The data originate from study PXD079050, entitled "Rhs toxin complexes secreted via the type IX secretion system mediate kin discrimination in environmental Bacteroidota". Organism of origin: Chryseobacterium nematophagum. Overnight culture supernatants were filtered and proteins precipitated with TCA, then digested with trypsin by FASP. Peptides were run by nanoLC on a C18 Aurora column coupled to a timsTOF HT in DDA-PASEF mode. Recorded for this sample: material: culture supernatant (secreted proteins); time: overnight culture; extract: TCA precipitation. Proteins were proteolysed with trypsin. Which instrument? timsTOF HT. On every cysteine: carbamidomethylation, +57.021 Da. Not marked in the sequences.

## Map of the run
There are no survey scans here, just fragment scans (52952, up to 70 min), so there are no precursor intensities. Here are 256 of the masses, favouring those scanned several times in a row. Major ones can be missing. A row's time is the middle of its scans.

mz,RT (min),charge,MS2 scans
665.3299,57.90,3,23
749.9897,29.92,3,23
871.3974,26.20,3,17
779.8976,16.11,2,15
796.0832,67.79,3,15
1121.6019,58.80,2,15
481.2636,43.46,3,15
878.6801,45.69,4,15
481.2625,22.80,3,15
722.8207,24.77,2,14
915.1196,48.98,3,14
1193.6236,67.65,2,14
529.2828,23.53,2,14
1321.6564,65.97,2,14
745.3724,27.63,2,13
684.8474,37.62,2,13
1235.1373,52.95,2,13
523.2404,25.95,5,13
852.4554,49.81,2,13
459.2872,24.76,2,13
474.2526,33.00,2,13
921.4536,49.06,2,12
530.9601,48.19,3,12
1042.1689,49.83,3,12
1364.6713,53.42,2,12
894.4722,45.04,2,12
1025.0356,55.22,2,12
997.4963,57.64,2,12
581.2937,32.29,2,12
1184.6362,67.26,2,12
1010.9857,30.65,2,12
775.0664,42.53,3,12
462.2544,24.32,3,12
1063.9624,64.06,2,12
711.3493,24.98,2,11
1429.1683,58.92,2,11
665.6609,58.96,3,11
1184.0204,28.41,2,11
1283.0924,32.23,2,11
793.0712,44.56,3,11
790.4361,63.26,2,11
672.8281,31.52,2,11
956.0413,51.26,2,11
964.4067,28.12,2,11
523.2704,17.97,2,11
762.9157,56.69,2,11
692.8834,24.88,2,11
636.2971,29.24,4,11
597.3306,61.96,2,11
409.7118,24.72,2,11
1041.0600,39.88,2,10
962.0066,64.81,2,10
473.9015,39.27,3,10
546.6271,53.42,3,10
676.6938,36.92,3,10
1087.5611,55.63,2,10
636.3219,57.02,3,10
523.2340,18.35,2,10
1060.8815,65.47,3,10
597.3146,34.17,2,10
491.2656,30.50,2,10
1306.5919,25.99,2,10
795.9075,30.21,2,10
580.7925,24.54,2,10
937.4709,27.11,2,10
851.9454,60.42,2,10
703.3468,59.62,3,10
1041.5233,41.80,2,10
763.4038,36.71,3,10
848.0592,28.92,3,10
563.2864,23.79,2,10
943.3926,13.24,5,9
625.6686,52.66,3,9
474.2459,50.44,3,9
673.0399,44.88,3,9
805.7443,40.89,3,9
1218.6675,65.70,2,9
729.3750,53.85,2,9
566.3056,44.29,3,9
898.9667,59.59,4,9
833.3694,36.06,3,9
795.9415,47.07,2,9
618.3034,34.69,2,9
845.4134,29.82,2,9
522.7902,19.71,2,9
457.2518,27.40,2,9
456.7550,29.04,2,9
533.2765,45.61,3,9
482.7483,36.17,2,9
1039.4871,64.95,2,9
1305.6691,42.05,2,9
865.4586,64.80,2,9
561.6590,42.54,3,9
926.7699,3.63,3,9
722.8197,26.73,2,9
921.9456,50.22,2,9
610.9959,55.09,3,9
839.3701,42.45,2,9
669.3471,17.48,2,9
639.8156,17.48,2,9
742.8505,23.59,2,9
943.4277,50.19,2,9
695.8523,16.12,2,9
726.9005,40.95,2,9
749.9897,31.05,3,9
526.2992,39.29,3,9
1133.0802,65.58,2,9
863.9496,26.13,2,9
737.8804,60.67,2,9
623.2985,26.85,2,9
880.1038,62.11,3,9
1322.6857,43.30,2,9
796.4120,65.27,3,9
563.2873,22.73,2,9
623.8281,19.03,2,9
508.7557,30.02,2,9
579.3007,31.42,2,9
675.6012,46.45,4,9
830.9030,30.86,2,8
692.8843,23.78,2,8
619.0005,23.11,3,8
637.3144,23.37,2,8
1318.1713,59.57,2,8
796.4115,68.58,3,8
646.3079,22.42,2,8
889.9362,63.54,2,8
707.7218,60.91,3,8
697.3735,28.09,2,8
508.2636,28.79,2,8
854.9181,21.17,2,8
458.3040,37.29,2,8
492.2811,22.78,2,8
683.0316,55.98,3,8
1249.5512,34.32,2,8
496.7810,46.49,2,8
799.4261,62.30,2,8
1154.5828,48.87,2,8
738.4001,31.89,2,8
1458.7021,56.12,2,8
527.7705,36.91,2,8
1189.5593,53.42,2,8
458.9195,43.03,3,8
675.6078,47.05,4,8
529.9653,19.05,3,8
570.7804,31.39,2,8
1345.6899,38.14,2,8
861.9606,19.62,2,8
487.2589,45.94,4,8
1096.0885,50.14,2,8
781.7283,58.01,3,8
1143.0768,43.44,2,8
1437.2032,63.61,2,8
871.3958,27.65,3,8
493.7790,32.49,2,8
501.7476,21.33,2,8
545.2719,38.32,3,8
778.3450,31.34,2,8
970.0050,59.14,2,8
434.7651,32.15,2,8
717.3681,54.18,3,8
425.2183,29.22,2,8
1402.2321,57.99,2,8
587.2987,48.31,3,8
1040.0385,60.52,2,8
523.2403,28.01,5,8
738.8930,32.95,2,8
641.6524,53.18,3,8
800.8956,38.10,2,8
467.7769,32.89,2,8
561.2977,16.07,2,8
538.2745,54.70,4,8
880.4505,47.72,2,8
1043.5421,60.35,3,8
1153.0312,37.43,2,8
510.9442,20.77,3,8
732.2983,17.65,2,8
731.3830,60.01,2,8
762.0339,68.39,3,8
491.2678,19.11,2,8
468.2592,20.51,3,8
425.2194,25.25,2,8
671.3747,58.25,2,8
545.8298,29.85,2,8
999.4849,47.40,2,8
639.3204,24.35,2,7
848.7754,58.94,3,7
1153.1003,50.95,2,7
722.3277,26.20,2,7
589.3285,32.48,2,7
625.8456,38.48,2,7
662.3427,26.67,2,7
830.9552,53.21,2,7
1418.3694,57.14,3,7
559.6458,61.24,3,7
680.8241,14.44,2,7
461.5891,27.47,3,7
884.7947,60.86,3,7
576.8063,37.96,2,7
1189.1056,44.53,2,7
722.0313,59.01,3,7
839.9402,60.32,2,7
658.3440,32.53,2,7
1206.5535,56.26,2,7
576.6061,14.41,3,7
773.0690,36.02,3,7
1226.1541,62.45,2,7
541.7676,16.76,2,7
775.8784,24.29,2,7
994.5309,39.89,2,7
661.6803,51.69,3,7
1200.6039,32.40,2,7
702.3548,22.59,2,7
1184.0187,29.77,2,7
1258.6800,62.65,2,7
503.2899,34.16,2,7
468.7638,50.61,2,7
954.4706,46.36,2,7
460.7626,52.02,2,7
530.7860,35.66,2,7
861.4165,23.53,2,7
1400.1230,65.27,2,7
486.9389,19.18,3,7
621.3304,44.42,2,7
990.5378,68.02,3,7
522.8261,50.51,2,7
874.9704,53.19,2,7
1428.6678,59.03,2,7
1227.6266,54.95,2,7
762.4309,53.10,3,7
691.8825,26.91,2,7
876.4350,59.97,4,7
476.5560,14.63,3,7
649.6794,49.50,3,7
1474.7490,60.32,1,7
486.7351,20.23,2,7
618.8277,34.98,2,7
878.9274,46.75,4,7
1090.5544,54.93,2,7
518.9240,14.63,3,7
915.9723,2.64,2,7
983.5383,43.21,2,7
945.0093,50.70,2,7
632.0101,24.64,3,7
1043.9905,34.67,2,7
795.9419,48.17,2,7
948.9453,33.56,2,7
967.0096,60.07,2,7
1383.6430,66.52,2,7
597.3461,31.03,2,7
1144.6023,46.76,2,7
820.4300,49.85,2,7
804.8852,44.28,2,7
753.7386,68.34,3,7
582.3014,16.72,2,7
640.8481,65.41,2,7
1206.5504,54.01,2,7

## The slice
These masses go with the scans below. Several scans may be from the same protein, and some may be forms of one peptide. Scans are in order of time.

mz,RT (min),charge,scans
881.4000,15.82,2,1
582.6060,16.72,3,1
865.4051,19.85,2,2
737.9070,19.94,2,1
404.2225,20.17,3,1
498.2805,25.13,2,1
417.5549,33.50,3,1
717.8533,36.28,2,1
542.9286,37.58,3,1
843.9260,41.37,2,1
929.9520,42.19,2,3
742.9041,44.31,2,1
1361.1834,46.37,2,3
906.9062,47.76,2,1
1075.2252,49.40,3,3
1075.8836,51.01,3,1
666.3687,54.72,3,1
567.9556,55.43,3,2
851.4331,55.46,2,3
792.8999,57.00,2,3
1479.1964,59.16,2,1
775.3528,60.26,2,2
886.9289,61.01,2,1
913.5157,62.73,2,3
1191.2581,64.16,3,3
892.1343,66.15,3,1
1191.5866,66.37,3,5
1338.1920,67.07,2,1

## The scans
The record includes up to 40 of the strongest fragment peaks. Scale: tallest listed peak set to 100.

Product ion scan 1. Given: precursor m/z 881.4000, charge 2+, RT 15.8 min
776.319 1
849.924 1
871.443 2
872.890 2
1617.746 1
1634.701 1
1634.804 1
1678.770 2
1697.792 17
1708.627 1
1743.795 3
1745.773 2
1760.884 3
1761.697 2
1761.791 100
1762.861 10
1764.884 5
Marked peaks:
- 776.32: b(6)
- 871.44: y(7)
- 872.89: p-17^2
- 1761.79: p
Assignment: M(+15.99)QQKEDDHLAQM(+15.99)QK, 0.60

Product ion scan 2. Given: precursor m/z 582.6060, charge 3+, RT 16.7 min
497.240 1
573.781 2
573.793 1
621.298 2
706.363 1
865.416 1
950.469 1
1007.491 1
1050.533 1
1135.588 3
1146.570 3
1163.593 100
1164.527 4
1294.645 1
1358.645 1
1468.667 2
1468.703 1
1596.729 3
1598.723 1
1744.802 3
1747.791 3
Marked peaks:
- 621.30: y(5)
- 1294.65: y(11)-64
- 1358.65: y(11)
- 1468.67: y(12)-18
- 1596.73: y(13)-18
Assignment: MQQKEDDHLAQM(+15.99)QK, 0.60

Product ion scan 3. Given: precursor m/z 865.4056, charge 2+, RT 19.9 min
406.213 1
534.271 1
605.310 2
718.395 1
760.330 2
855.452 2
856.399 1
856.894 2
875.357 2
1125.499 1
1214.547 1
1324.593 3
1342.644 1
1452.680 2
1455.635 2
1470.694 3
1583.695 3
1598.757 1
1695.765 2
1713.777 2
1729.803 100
Marked peaks:
- 406.21: y(3)
- 534.27: y(4)
- 605.31: y(5)
- 718.40: y(6)
- 760.33: b(6)
- 855.45: y(7)
- 856.40: p-18^2
- 856.89: p-17^2
- 875.36: b(7)
- 1125.50: b(9)
- 1214.55: y(10)
- 1324.59: b(11)
- 1342.64: y(11)
- 1452.68: y(12)-18
- 1455.64: b(12)
- 1470.69: y(12)
- 1583.70: b(13)
- 1598.76: y(13)
- 1729.80: p
Assignment: MQQKEDDHLAQMQK, 0.99

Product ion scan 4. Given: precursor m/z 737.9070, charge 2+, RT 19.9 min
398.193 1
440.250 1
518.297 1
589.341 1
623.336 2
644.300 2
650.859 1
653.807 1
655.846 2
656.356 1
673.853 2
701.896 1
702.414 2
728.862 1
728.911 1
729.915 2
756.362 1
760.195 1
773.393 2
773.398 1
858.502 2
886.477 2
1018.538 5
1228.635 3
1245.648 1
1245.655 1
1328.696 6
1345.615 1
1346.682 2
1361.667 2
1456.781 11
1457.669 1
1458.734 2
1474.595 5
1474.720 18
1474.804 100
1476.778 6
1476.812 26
Marked peaks:
- 440.25: b(4)-17
- 518.30: y(4)
- 589.34: y(5)
- 623.34: y(11)^2
- 655.85: b(12)-18^2
- 673.85: y(12)^2
- 702.41: y(6)
- 728.91: p-18^2
- 756.36: b(7)-17
- 773.40: b(7)
- 858.50: y(8)
- 886.48: b(8)
- 1018.54: y(9)
- 1228.64: y(11)-17
- 1245.66: y(11)
- 1328.70: b(12)
- 1474.80: p
Assignment: KTQVCGVLANKEK, 0.99

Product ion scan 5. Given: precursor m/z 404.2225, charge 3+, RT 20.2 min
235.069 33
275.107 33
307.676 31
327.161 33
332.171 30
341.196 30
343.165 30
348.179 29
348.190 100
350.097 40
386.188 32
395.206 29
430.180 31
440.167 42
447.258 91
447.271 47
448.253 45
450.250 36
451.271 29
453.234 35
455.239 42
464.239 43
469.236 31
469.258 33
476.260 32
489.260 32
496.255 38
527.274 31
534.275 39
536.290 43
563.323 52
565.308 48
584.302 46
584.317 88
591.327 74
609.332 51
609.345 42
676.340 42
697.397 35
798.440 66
Marked peaks:
- 348.19: y(3)
- 395.21: b(4)-18
- 447.26: y(4)
- 455.24: y(8)-17^2
- 489.26: b(9)^2
- 496.26: b(5)-18
- 584.32: y(5)
- 609.33: b(6)-18
- 697.40: y(6)
- 798.44: y(7)
Assignment: QVGQTIHVNSK, 0.99

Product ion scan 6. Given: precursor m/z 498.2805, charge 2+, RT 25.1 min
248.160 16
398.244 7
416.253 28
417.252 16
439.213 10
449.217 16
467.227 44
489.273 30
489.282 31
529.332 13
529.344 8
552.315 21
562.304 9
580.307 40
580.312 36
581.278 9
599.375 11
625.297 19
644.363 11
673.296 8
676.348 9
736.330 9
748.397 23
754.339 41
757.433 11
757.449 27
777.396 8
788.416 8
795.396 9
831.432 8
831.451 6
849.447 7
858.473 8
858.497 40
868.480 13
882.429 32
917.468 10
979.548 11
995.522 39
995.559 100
Marked peaks:
- 248.16: y(2)
- 398.24: y(4)-18
- 416.25: y(4)
- 449.22: b(4)-18
- 467.23: b(4)
- 489.27: p-18^2
- 529.33: y(5)
- 552.32: a(5)
- 562.30: b(5)-18
- 580.31: b(5)
- 644.36: y(6)
- 748.40: b(7)
- 757.45: y(7)
- 831.43: b(8)-18
- 849.45: b(8)
- 858.50: y(8)
- 995.56: p
Assignment: HTLDIPATK, 0.99

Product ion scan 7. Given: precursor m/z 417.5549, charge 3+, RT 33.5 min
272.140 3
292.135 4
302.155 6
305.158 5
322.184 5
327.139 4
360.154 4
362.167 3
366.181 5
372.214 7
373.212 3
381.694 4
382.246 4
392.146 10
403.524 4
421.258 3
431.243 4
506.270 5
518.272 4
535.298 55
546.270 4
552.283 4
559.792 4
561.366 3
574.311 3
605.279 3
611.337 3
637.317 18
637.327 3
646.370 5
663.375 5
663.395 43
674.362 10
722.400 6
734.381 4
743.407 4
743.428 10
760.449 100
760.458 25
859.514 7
Marked peaks:
- 305.16: y(2)-17
- 322.18: y(2)
- 372.21: y(6)-17^2
- 392.15: b(3)
- 421.26: y(3)
- 518.27: y(4)-17
- 535.30: y(4)
- 646.37: y(5)-17
- 663.40: y(5)
- 743.43: y(6)-17
- 760.45: y(6)
- 859.51: y(7)
Assignment: FDEVPKNVFR, 0.99

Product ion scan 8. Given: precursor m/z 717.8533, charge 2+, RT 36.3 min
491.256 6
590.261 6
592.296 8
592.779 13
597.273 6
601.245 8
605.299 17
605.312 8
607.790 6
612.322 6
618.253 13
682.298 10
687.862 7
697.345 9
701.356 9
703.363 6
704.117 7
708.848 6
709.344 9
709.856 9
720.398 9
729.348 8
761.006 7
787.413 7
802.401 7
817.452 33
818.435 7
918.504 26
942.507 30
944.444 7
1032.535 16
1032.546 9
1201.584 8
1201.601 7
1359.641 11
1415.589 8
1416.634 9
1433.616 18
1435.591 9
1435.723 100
Marked peaks:
- 491.26: y(4)
- 605.30: y(5)
- 618.25: b(5)
- 701.36: y(6)-17
- 708.85: p-18^2
- 709.34: p-17^2
- 817.45: y(7)
- 918.50: y(8)
- 944.44: b(8)
- 1032.55: y(9)
- 1201.60: y(10)-17
Assignment: SEWNTVLNNTTR, 0.90

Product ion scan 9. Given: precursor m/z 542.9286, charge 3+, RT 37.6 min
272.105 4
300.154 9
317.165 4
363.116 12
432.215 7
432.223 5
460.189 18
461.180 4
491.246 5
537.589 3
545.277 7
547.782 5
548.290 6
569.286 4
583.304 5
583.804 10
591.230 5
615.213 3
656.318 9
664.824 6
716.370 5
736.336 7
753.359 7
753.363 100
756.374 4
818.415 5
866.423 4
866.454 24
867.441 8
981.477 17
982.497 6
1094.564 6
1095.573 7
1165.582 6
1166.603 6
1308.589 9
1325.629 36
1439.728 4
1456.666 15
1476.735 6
Marked peaks:
- 363.12: int MCA
- 432.22: y(3)
- 460.19: int CAID
- 491.25: y(8)^2
- 547.78: y(9)^2
- 569.29: y(4)
- 583.30: y(10)^2
- 656.32: y(5)
- 736.34: y(6)-17
- 753.36: y(6)
- 866.45: y(7)
- 981.48: y(8)
- 1094.56: y(9)
- 1095.57: y(9) isotope
- 1165.58: y(10)
- 1308.59: y(11)-17
- 1325.63: y(11)
- 1456.67: y(12)
Assignment: GLMCAIDLPSHEQR, 0.99

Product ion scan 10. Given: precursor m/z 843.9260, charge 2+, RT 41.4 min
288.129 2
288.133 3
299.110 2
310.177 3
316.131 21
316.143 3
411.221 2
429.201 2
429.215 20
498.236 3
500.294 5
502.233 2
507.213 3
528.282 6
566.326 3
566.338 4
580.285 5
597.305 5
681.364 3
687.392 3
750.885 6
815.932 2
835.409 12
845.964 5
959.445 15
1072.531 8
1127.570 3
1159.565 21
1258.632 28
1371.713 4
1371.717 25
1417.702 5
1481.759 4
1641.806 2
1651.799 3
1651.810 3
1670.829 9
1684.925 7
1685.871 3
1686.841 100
Marked peaks:
- 288.13: a(2)
- 310.18: y(2)
- 316.13: b(2)
- 429.22: b(3)
- 507.21: int IDYD
- 528.28: b(4)
- 566.33: y(4)
- 580.29: y(9)^2
- 597.31: b(5)-18
- 681.36: y(5)
- 750.89: y(12)^2
- 835.41: p-17^2
- 959.45: y(7)
- 1072.53: y(8)
- 1159.57: y(9)
- 1258.63: y(10)
- 1371.72: y(11)
- 1686.84: p
Assignment: WEIVSIDYDKQYK, 0.99

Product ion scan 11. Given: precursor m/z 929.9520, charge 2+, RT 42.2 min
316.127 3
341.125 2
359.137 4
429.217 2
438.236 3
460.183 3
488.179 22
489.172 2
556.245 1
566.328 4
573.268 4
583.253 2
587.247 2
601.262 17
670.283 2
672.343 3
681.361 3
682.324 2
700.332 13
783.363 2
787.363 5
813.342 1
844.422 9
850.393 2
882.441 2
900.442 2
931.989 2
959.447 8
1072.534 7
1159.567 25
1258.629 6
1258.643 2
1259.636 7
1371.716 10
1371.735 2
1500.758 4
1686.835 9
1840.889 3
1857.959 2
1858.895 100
Compared with scan 10, the neutral mass is about 172.05 Da heavier. Shared peaks include scan 10's y(4), y(5), y(7), y(8), y(9), y(10) and y(11). Shifted by that mass: that scan's b(2) to 488.18 (b(4) here), b(3) to 601.26 (b(5) here), b(4) to 700.33 (b(6) here).
Marked peaks:
- 316.13: int WE
- 341.13: b(3)-18
- 359.14: b(3)
- 438.24: y(3)
- 460.18: a(4)
- 488.18: b(4)
- 566.33: y(4)
- 573.27: a(5)
- 583.25: b(5)-18
- 601.26: b(5)
- 681.36: y(5)
- 682.32: b(6)-18
- 700.33: b(6)
- 787.36: b(7)
- 844.42: y(6)
- 882.44: b(8)-18
- 900.44: b(8)
- 959.45: y(7)
- 1072.53: y(8)
- 1159.57: y(9)
- 1258.63: y(10)
- 1259.64: y(10) isotope
- 1371.72: y(11)
- 1500.76: y(12)
- 1686.84: y(13)
- 1858.90: p
Assignment: GDWEIVSIDYDKQYK, 0.99

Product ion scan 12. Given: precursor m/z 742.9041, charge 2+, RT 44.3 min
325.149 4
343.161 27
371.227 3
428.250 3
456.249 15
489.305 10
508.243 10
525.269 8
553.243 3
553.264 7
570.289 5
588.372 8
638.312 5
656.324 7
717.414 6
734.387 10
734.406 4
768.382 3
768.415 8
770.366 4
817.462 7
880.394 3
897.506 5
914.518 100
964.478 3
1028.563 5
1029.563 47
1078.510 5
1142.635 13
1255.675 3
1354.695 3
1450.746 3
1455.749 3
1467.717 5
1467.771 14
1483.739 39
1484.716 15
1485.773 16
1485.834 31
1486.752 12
Marked peaks:
- 325.15: b(3)-18
- 343.16: b(3)
- 371.23: y(3)-17
- 428.25: a(4)
- 456.25: b(4)
- 489.31: y(4)
- 553.26: b(5)-17
- 570.29: b(5)
- 588.37: y(5)
- 656.32: int PTQ(+0.98)VTQ
- 717.41: y(6)
- 734.39: p-17^2
- 768.38: b(7)
- 880.39: b(8)-17
- 897.51: y(8)-18
- 1029.56: y(9)
- 1142.64: y(10)
Assignment: DLNLNPTQ(+0.98)VTQIK, 0.95

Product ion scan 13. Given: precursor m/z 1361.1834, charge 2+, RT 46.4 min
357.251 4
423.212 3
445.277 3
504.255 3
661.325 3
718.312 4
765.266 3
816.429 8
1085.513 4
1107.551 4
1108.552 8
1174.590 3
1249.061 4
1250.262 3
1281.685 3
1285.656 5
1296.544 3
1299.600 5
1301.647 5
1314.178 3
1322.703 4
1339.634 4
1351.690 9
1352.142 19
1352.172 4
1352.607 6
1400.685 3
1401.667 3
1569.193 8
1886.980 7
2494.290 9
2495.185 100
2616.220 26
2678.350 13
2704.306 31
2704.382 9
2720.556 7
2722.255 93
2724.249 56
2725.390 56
Marked peaks:
- 357.25: y(3)
- 816.43: b(7)
- 1085.51: y(21)^2
- 1107.55: b(10)
- 1285.66: y(13)
- 1352.17: p-18^2
- 1400.69: y(14)
- 2495.19: y(24)
Assignment: LIPNNYTGAYTLN(+0.98)GGGACPSLTQPIK, 0.85

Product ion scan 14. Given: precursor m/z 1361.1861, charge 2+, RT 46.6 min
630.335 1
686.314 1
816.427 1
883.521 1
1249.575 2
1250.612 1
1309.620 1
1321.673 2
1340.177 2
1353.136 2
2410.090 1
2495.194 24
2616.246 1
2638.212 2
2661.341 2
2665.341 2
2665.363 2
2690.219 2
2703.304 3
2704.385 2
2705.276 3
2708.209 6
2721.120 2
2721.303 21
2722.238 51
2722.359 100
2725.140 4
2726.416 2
Marked peaks:
- 816.43: b(7)
- 883.52: y(8)
- 1321.67: b(12)
- 2495.19: y(24)
Assignment: LIPNNYTGAYTLN(+0.98)GGGACPSLTQPIK, 0.55

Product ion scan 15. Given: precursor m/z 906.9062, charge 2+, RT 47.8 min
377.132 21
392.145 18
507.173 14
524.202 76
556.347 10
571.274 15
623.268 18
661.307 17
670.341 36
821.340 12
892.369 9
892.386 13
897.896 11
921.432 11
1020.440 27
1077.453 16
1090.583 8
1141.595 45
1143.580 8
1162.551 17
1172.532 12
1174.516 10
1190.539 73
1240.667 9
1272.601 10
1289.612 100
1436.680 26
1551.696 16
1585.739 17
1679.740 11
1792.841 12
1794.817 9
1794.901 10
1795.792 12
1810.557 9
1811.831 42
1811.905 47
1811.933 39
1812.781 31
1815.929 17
Marked peaks: none
Assignment: not identified
A peptide near this m/z would explain some peaks: GDLGVEVPMEEVPAIQK, 2+, precursor 905.97. Ions: y(5) 556.35, b(6) 571.27, b(7) 670.34, y(10) 1141.60, y(11) 1240.67

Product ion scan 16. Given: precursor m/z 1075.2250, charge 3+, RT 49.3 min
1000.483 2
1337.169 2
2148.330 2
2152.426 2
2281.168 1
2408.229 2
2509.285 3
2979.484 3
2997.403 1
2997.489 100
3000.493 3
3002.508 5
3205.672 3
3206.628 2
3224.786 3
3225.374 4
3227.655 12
Marked peaks:
- 2408.23: y(23)
- 2509.29: y(24)
- 2979.48: y(28)-18
- 2997.49: y(28)
Assignment: LIPNNYTGAYTLNGGGACPSLTQPIKFEVK, 0.60

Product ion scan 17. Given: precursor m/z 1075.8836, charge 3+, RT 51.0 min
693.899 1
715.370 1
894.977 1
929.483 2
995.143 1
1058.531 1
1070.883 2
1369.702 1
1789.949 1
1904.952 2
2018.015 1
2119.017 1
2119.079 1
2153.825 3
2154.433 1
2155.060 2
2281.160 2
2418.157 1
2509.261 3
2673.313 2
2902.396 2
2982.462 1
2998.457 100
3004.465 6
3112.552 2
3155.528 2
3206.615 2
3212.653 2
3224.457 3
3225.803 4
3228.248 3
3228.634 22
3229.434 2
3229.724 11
Marked peaks:
- 693.90: y(12)^2
- 715.37: b(6)
- 894.98: y(17)^2
- 2119.02: b(21)-17
- 2281.16: y(21)
- 2673.31: y(25)
- 2998.46: y(28)
Assignment: LIPNNYTGAYTLN(+0.98)GGGACPSLTQPIKFEVK isolated at M+1, 0.55

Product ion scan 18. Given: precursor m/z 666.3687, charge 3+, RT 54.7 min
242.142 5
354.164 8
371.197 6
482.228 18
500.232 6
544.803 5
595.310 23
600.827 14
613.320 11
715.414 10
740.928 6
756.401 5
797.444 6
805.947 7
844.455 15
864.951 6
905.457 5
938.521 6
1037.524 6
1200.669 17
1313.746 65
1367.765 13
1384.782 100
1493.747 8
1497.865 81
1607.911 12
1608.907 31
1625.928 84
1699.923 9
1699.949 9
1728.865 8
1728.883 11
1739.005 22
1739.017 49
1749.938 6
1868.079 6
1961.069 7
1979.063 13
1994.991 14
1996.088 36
Marked peaks:
- 354.16: b(3)-18
- 482.23: b(4)-18
- 500.23: b(4)
- 595.31: b(5)-18
- 600.83: y(10)^2
- 613.32: b(5)
- 715.41: y(6)
- 740.93: y(13)-17^2
- 797.44: b(7)
- 844.46: y(7)
- 1200.67: y(10)
- 1313.75: y(11)
- 1367.77: y(12)-17
- 1384.78: y(12)
- 1493.75: b(13)-17
- 1497.87: y(13)
- 1607.91: y(14)-18
- 1608.91: y(14)-17
- 1625.93: y(14)
- 1739.01: y(15)
- 1868.08: y(16)
Assignment: EEIQLAIDKIENNINKI, 0.99

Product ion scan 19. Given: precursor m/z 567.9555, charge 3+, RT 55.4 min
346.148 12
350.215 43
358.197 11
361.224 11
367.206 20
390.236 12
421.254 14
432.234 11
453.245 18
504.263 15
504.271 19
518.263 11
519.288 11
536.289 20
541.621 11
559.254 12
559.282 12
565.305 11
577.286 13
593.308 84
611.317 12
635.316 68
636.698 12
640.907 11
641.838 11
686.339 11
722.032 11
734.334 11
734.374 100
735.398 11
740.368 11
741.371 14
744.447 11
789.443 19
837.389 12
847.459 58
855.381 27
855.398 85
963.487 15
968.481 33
Marked peaks:
- 350.22: b(3)
- 421.25: b(4)
- 504.26: y(4)
- 518.26: b(5)-18
- 536.29: b(5)
- 565.31: a(6)
- 593.31: b(6)
- 635.32: y(5)
- 734.37: y(6)
- 740.37: b(7)
- 837.39: b(8)-18
- 847.46: y(7)
- 855.40: b(8)
- 968.48: b(9)
Assignment: HVLADGFDLVMDIEK, 0.99

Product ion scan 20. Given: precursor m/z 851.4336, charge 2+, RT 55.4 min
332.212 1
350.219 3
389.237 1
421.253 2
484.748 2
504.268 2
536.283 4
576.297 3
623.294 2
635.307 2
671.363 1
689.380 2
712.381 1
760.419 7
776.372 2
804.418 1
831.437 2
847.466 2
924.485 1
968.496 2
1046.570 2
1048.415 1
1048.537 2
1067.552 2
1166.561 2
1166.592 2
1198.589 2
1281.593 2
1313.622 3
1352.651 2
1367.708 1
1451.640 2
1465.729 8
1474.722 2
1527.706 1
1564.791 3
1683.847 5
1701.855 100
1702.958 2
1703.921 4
The same neutral mass as scan 19, at another charge and at about the same time. The peaks in common include that scan's b(3), b(4), b(5), b(9), y(4), y(5) and y(7).
Marked peaks:
- 332.21: b(3)-18
- 350.22: b(3)
- 389.24: y(3)
- 421.25: b(4)
- 484.75: b(9)^2
- 504.27: y(4)
- 536.28: b(5)
- 635.31: y(5)
- 847.47: y(7)
- 968.50: b(9)
- 1067.55: b(10)
- 1166.56: y(10)
- 1198.59: b(11)
- 1281.59: y(11)
- 1313.62: b(12)
- 1352.65: y(12)
- 1465.73: y(13)
- 1564.79: y(14)
- 1701.86: p
Assignment: HVLADGFDLVMDIEK, 0.99

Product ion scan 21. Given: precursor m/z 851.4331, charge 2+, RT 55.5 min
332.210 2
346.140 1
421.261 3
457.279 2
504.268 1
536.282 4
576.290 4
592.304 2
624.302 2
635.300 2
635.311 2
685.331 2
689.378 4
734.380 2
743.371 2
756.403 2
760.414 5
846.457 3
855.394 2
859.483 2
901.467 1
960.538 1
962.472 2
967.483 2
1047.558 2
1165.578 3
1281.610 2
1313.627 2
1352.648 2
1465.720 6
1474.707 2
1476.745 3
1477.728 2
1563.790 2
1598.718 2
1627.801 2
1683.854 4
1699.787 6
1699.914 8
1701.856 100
Same precursor as scan 20 and at about the same time. The peaks in common include that scan's b(4), b(5), b(12), y(4), y(5), y(11), y(12) and y(13).
Marked peaks:
- 332.21: b(3)-18
- 421.26: b(4)
- 504.27: y(4)
- 536.28: b(5)
- 635.31: y(5)
- 734.38: y(6)
- 855.39: b(8)
- 1281.61: y(11)
- 1313.63: b(12)
- 1352.65: y(12)
- 1465.72: y(13)
- 1701.86: p
Assignment: HVLADGFDLVMDIEK, 0.90

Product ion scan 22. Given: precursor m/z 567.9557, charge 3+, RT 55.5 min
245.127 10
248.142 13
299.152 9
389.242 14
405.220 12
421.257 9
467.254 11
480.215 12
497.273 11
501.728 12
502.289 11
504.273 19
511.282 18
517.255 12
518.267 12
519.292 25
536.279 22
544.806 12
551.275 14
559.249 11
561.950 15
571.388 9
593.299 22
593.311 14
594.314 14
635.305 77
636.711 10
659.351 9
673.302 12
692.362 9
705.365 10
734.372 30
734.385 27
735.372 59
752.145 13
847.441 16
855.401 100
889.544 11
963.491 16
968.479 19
Same precursor as scan 19 and at about the same time. Recurring here: that scan's b(4), b(5), b(6), b(8), b(9), y(4), y(5) and y(6).
Marked peaks:
- 389.24: y(3)
- 421.26: b(4)
- 504.27: y(4)
- 518.27: b(5)-18
- 536.28: b(5)
- 561.95: p-18^3
- 593.30: b(6)
- 635.31: y(5)
- 734.37: y(6)
- 855.40: b(8)
- 968.48: b(9)
Assignment: HVLADGFDLVMDIEK, 0.99

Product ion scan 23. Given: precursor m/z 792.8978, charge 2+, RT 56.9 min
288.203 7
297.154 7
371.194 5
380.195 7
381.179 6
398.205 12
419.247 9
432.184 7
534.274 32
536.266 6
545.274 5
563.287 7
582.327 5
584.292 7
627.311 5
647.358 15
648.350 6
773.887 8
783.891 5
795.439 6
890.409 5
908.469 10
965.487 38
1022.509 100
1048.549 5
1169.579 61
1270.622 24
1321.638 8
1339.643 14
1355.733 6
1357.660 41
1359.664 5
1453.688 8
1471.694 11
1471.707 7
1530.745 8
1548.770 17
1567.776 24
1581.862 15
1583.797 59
Marked peaks:
- 288.20: y(2)
- 297.15: b(3)-18
- 398.21: b(4)-18
- 419.25: y(3)
- 534.27: y(4)
- 545.27: b(5)-18
- 563.29: b(5)
- 627.31: y(11)-17^2
- 647.36: y(5)
- 783.89: p-18^2
- 908.47: y(7)
- 965.49: y(8)
- 1022.51: y(9)
- 1169.58: y(10)
- 1270.62: y(11)
- 1339.64: y(12)-18
- 1357.66: y(12)
- 1453.69: y(13)-18
- 1471.69: y(13)
Assignment: INSTFGGNFIDMLR, 0.99

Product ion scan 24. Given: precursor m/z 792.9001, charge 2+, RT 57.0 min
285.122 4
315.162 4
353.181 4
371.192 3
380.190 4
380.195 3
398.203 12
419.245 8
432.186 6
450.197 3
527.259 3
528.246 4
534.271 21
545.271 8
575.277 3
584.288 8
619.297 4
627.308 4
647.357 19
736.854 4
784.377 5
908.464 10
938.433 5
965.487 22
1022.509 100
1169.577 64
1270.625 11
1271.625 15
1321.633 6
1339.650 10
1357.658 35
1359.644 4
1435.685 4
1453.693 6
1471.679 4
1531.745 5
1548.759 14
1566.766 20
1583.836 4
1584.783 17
The same precursor as scan 23 and at about the same time. The peaks in common include scan 23's y(4), y(5), y(7), y(8), y(9), y(10), y(11) and y(12).
Marked peaks:
- 315.16: b(3)
- 398.20: b(4)-18
- 419.25: y(3)
- 450.20: int NSTF
- 534.27: y(4)
- 545.27: b(5)-18
- 627.31: y(11)-17^2
- 647.36: y(5)
- 784.38: p-17^2
- 908.46: y(7)
- 938.43: b(9)
- 965.49: y(8)
- 1022.51: y(9)
- 1169.58: y(10)
- 1270.63: y(11)
- 1271.63: y(11) isotope
- 1339.65: y(12)-18
- 1357.66: y(12)
- 1453.69: y(13)-18
- 1584.78: p
Assignment: INSTFGGNFIDMLR, 0.99

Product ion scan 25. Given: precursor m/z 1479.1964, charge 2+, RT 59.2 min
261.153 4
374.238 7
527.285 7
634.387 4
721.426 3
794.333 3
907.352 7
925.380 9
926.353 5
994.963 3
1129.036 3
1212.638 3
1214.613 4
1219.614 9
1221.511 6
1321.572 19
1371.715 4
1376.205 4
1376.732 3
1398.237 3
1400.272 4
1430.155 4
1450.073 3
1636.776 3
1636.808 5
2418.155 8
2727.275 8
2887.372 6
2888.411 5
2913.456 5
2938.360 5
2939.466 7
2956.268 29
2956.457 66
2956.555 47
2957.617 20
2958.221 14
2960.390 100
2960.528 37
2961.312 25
Marked peaks:
- 261.15: y(3)
- 374.24: y(4)
- 634.39: y(6)
- 721.43: y(7)
- 794.33: b(7)
- 907.35: b(8)-18
- 925.38: b(8)
- 1321.57: b(12)
- 1636.81: y(15)
Assignment: EYTAQSNMPEAVPFEGLEQDSFIIGGK, 0.90

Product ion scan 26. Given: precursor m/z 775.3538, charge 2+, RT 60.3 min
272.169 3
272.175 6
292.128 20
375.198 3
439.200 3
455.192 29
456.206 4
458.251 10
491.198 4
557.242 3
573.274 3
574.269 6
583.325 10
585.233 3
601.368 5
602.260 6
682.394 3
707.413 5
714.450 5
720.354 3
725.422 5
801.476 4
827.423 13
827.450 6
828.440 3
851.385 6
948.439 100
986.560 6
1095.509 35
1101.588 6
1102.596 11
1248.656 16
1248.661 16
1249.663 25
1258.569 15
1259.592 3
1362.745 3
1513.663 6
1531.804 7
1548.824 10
Marked peaks:
- 272.17: y(2)
- 292.13: b(2)
- 439.20: int QYF
- 455.19: b(3)
- 458.25: y(3)
- 491.20: int PMFD
- 573.27: y(4)
- 574.27: a(4)
- 585.23: b(4)-17
- 602.26: b(4)
- 720.35: y(5)
- 851.39: y(6)
- 948.44: y(7)
- 1095.51: y(8)
- 1258.57: y(9)
Assignment: YQYFPMFDWPR, 0.99

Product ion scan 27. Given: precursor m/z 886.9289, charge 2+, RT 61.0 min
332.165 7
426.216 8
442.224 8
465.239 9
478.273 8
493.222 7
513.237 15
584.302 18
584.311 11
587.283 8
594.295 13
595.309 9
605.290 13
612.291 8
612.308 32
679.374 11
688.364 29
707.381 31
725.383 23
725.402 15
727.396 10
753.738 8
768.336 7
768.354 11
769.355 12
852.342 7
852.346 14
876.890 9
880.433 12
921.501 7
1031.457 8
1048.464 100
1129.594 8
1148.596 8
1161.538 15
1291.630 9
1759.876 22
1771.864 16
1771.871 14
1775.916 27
Marked peaks:
- 332.17: b(3)-18
- 513.24: b(4)
- 584.31: a(5)
- 594.30: b(5)-18
- 605.29: int PVTGSY
- 612.31: b(5)
- 707.38: b(6)-18
- 725.38: b(6)
- 852.34: y(7)
- 921.50: b(8)
- 1048.46: y(9)
- 1148.60: b(11)-18
- 1161.54: y(10)
Assignment: FTTYVIPVTGSYYFD, 0.90

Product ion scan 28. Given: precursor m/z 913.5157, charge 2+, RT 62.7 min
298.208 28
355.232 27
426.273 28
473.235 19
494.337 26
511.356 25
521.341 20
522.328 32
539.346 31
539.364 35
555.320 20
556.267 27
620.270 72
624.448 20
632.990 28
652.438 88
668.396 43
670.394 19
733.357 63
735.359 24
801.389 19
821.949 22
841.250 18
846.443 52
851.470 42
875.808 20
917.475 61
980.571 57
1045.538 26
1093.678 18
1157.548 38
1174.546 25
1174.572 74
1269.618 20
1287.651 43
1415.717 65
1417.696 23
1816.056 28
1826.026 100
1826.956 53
Marked peaks:
- 298.21: b(3)
- 355.23: int LIQ
- 426.27: int ALIQ
- 473.24: y(4)
- 511.36: a(5)
- 521.34: b(5)-18
- 522.33: b(5)-17
- 539.36: b(5)
- 620.27: y(5)
- 652.44: b(6)
- 733.36: y(6)
- 846.44: y(7)
- 917.48: y(8)
- 980.57: b(9)
- 1045.54: y(9)
- 1093.68: b(10)
- 1157.55: y(10)-17
- 1174.57: y(10)
- 1287.65: y(11)
- 1415.72: y(12)
Assignment: LALIQIEQAILM(+15.99)NPDK, 0.99

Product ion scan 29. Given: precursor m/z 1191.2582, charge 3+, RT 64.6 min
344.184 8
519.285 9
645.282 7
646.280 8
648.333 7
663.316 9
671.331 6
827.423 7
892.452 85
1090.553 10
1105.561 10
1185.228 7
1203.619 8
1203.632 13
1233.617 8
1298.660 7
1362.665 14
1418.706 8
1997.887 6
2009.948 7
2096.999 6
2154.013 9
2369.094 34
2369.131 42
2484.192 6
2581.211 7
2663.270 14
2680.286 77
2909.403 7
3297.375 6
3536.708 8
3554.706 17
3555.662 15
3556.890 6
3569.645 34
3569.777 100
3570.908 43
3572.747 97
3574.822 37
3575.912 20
Marked peaks:
- 519.29: y(5)
- 646.28: b(6)-17
- 648.33: y(6)
- 663.32: b(6)
- 892.45: y(8)
- 1090.55: b(10)
- 1105.56: y(10)
- 1185.23: p-18^3
- 1203.63: b(11)
- 1233.62: y(11)
- 1362.67: y(12)
- 1418.71: b(13)
- 2009.95: b(18)
- 2097.00: b(19)
- 2154.01: y(19)
- 2369.09: y(21)
- 2581.21: b(23)
- 2663.27: b(24)-17
- 2680.29: b(24)
- 2909.40: y(26)
Assignment: QNTVGYSLNLISQSNDQFSLEQNVPFEGSTVR, 0.90

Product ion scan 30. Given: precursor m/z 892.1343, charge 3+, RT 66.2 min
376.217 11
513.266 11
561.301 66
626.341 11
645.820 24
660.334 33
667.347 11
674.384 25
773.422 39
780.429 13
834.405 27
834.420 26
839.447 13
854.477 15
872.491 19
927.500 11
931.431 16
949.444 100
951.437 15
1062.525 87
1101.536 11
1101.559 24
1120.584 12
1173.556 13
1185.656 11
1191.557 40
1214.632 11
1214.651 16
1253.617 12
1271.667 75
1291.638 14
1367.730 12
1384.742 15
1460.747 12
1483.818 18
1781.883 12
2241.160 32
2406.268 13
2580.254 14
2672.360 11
Marked peaks:
- 376.22: y(4)
- 561.30: y(6)
- 645.82: y(12)^2
- 660.33: b(6)
- 674.38: y(7)
- 773.42: b(7)
- 834.42: y(8)
- 854.48: b(8)-18
- 872.49: b(8)
- 931.43: y(9)-18
- 949.44: y(9)
- 1062.53: y(10)
- 1101.56: b(10)
- 1120.58: y(21)^2
- 1173.56: y(11)-18
- 1191.56: y(11)
- 1214.65: b(11)
- 1271.67: b(12)
- 1367.73: b(13)-17
- 1384.74: b(13)
- 1460.75: y(14)
- 1483.82: b(14)
Assignment: LSSFPQIVDNIGLVELDCLNATGAK, 0.99

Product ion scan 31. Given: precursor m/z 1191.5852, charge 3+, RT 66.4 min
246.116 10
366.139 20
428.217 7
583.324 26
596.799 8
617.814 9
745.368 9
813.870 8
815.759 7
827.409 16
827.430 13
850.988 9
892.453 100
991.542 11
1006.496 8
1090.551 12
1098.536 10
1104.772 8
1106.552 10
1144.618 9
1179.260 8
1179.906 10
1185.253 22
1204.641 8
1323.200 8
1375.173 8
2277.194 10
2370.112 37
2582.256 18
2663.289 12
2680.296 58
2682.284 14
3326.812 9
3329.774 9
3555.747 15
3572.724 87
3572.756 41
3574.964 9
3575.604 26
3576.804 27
Against scan 29, the neutral mass is about 0.98 Da heavier. Shared peaks include scan 29's b(10) and y(8). Moved by the same mass: scan 29's y(10) to 1106.55, y(21) to 2370.11.
Marked peaks:
- 617.81: y(11)^2
- 892.45: y(8)
- 1090.55: b(10)
- 1106.55: y(10)
- 2370.11: y(21)
- 2663.29: b(24)-18
- 3572.72: p
Assignment: QNTVGYSLNLISQSNDQFSLEQN(+0.98)VPFEGSTVR, 0.50

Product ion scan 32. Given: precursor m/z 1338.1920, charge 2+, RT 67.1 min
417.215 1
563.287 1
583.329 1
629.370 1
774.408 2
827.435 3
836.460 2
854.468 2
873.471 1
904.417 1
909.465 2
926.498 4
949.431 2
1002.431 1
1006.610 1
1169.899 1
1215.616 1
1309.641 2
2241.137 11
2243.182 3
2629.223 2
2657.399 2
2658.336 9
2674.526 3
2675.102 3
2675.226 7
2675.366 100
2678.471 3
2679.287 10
Against scan 30, the neutral mass is about 0.99 Da heavier. Recurring here: scan 30's y(9). Shifted by that mass: that scan's b(7) to 774.41, b(8) to 873.47, b(11) to 1215.62.
Marked peaks:
- 417.22: b(4)-18
- 774.41: b(7)
- 873.47: b(8)
- 949.43: y(9)
- 1215.62: b(11)
- 2241.14: y(21)
- 2675.37: p
Assignment: LSSFPQ(+0.98)IVDNIGLVELDCLNATGAK, 0.55

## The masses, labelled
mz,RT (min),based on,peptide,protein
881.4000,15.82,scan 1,M(+15.99)QQKEDDHLAQM(+15.99)QK (uncertain),"DUF4890 domain-containing protein (A0A3M7LFU1), if the peptide is right"
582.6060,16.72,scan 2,MQQKEDDHLAQM(+15.99)QK (uncertain),"DUF4890 domain-containing protein (A0A3M7LFU1), if the peptide is right"
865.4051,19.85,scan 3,MQQKEDDHLAQMQK,DUF4890 domain-containing protein (A0A3M7LFU1)
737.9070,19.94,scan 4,KTQVCGVLANKEK,L-lysine-epsilon aminotransferase (A0A3M7LD68)
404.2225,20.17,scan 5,QVGQTIHVNSK,Uncharacterized protein (A0A3M7L6N7)
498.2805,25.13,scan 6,HTLDIPATK,L-lysine-epsilon aminotransferase (A0A3M7LD68)
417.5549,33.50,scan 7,FDEVPKNVFR,L-lysine-epsilon aminotransferase (A0A3M7LD68)
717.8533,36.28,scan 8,SEWNTVLNNTTR,Uncharacterized protein (A0A3M7L6N7)
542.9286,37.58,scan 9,GLMCAIDLPSHEQR,L-lysine-epsilon aminotransferase (A0A3M7LD68)
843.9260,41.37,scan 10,WEIVSIDYDKQYK,Uncharacterized protein (A0A3M7L867)
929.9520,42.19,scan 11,GDWEIVSIDYDKQYK,Uncharacterized protein (A0A3M7L867)
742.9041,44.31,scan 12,DLNLNPTQ(+0.98)VTQIK,DUF4890 domain-containing protein (A0A3M7LFU1)
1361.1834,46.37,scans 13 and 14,LIPNNYTGAYTLN(+0.98)GGGACPSLTQPIK,Uncharacterized protein (A0A3M7L867)
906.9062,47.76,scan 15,no label,-
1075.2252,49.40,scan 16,LIPNNYTGAYTLNGGGACPSLTQPIKFEVK (uncertain),"Uncharacterized protein (A0A3M7L867), if the peptide is right"
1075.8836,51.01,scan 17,LIPNNYTGAYTLN(+0.98)GGGACPSLTQPIKFEVK isolated at M+1 (uncertain),"Uncharacterized protein (A0A3M7L867), if the peptide is right"
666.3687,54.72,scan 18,EEIQLAIDKIENNINKI,L-lysine-epsilon aminotransferase (A0A3M7LD68)
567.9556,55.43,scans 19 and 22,HVLADGFDLVMDIEK,L-lysine-epsilon aminotransferase (A0A3M7LD68)
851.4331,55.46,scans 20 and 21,HVLADGFDLVMDIEK,L-lysine-epsilon aminotransferase (A0A3M7LD68)
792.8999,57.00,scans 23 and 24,INSTFGGNFIDMLR,L-lysine-epsilon aminotransferase (A0A3M7LD68)
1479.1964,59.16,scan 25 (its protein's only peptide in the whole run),EYTAQSNMPEAVPFEGLEQDSFIIGGK,DUF4249 domain-containing protein (A0A3M7TDG2) (rests on one peptide)
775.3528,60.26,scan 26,YQYFPMFDWPR,L-lysine-epsilon aminotransferase (A0A3M7LD68)
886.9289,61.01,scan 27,FTTYVIPVTGSYYFD,DUF4352 domain-containing protein (A0A3M7LBH6)
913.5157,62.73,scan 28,LALIQIEQAILM(+15.99)NPDK,L-lysine-epsilon aminotransferase (A0A3M7LD68)
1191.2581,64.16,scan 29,QNTVGYSLNLISQSNDQFSLEQNVPFEGSTVR,Uncharacterized protein (A0A3M7L867)
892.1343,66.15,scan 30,LSSFPQIVDNIGLVELDCLNATGAK,DUF4352 domain-containing protein (A0A3M7LBH6)
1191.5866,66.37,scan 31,QNTVGYSLNLISQSNDQFSLEQN(+0.98)VPFEGSTVR (uncertain),"Uncharacterized protein (A0A3M7L867), if the peptide is right"
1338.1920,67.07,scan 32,LSSFPQ(+0.98)IVDNIGLVELDCLNATGAK (uncertain),"DUF4352 domain-containing protein (A0A3M7LBH6), if the peptide is right"

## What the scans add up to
- Scans 3 and 12: 2 peptides of DUF4890 domain-containing protein (D1632_04340, A0A3M7LFU1). These scans cover residues 38-64 of its 151 residues. Scans 1 and 2 may belong here too.
- Scans 4, 6, 7, 9, 18, 19, 20, 21, 22, 23, 24, 26 and 28: 9 peptides of L-lysine-epsilon aminotransferase (D1632_10560, A0A3M7LD68). These scans cover residues 3-11, 19-33, 174-184, 208-223, 293-315, 320-333, 379-392 and 425-441 of its 441 residues.
- Scans 5 and 8: 2 peptides of Uncharacterized protein (D1632_12220, A0A3M7L6N7). These scans cover residues 85-95 and 522-533 of its 621 residues.
- Scans 10, 11, 13 and 29: 4 peptides of Uncharacterized protein (D1632_14600, A0A3M7L867). These scans cover residues 40-54, 74-99 and 121-152 of its 163 residues. Scans 14, 16, 17 and 31 may belong here too.
- Scans 27 and 30: 2 peptides of DUF4352 domain-containing protein (D1632_07975, A0A3M7LBH6). These scans cover residues 75-99 and 127-141 of its 168 residues. Scan 32 may belong here too.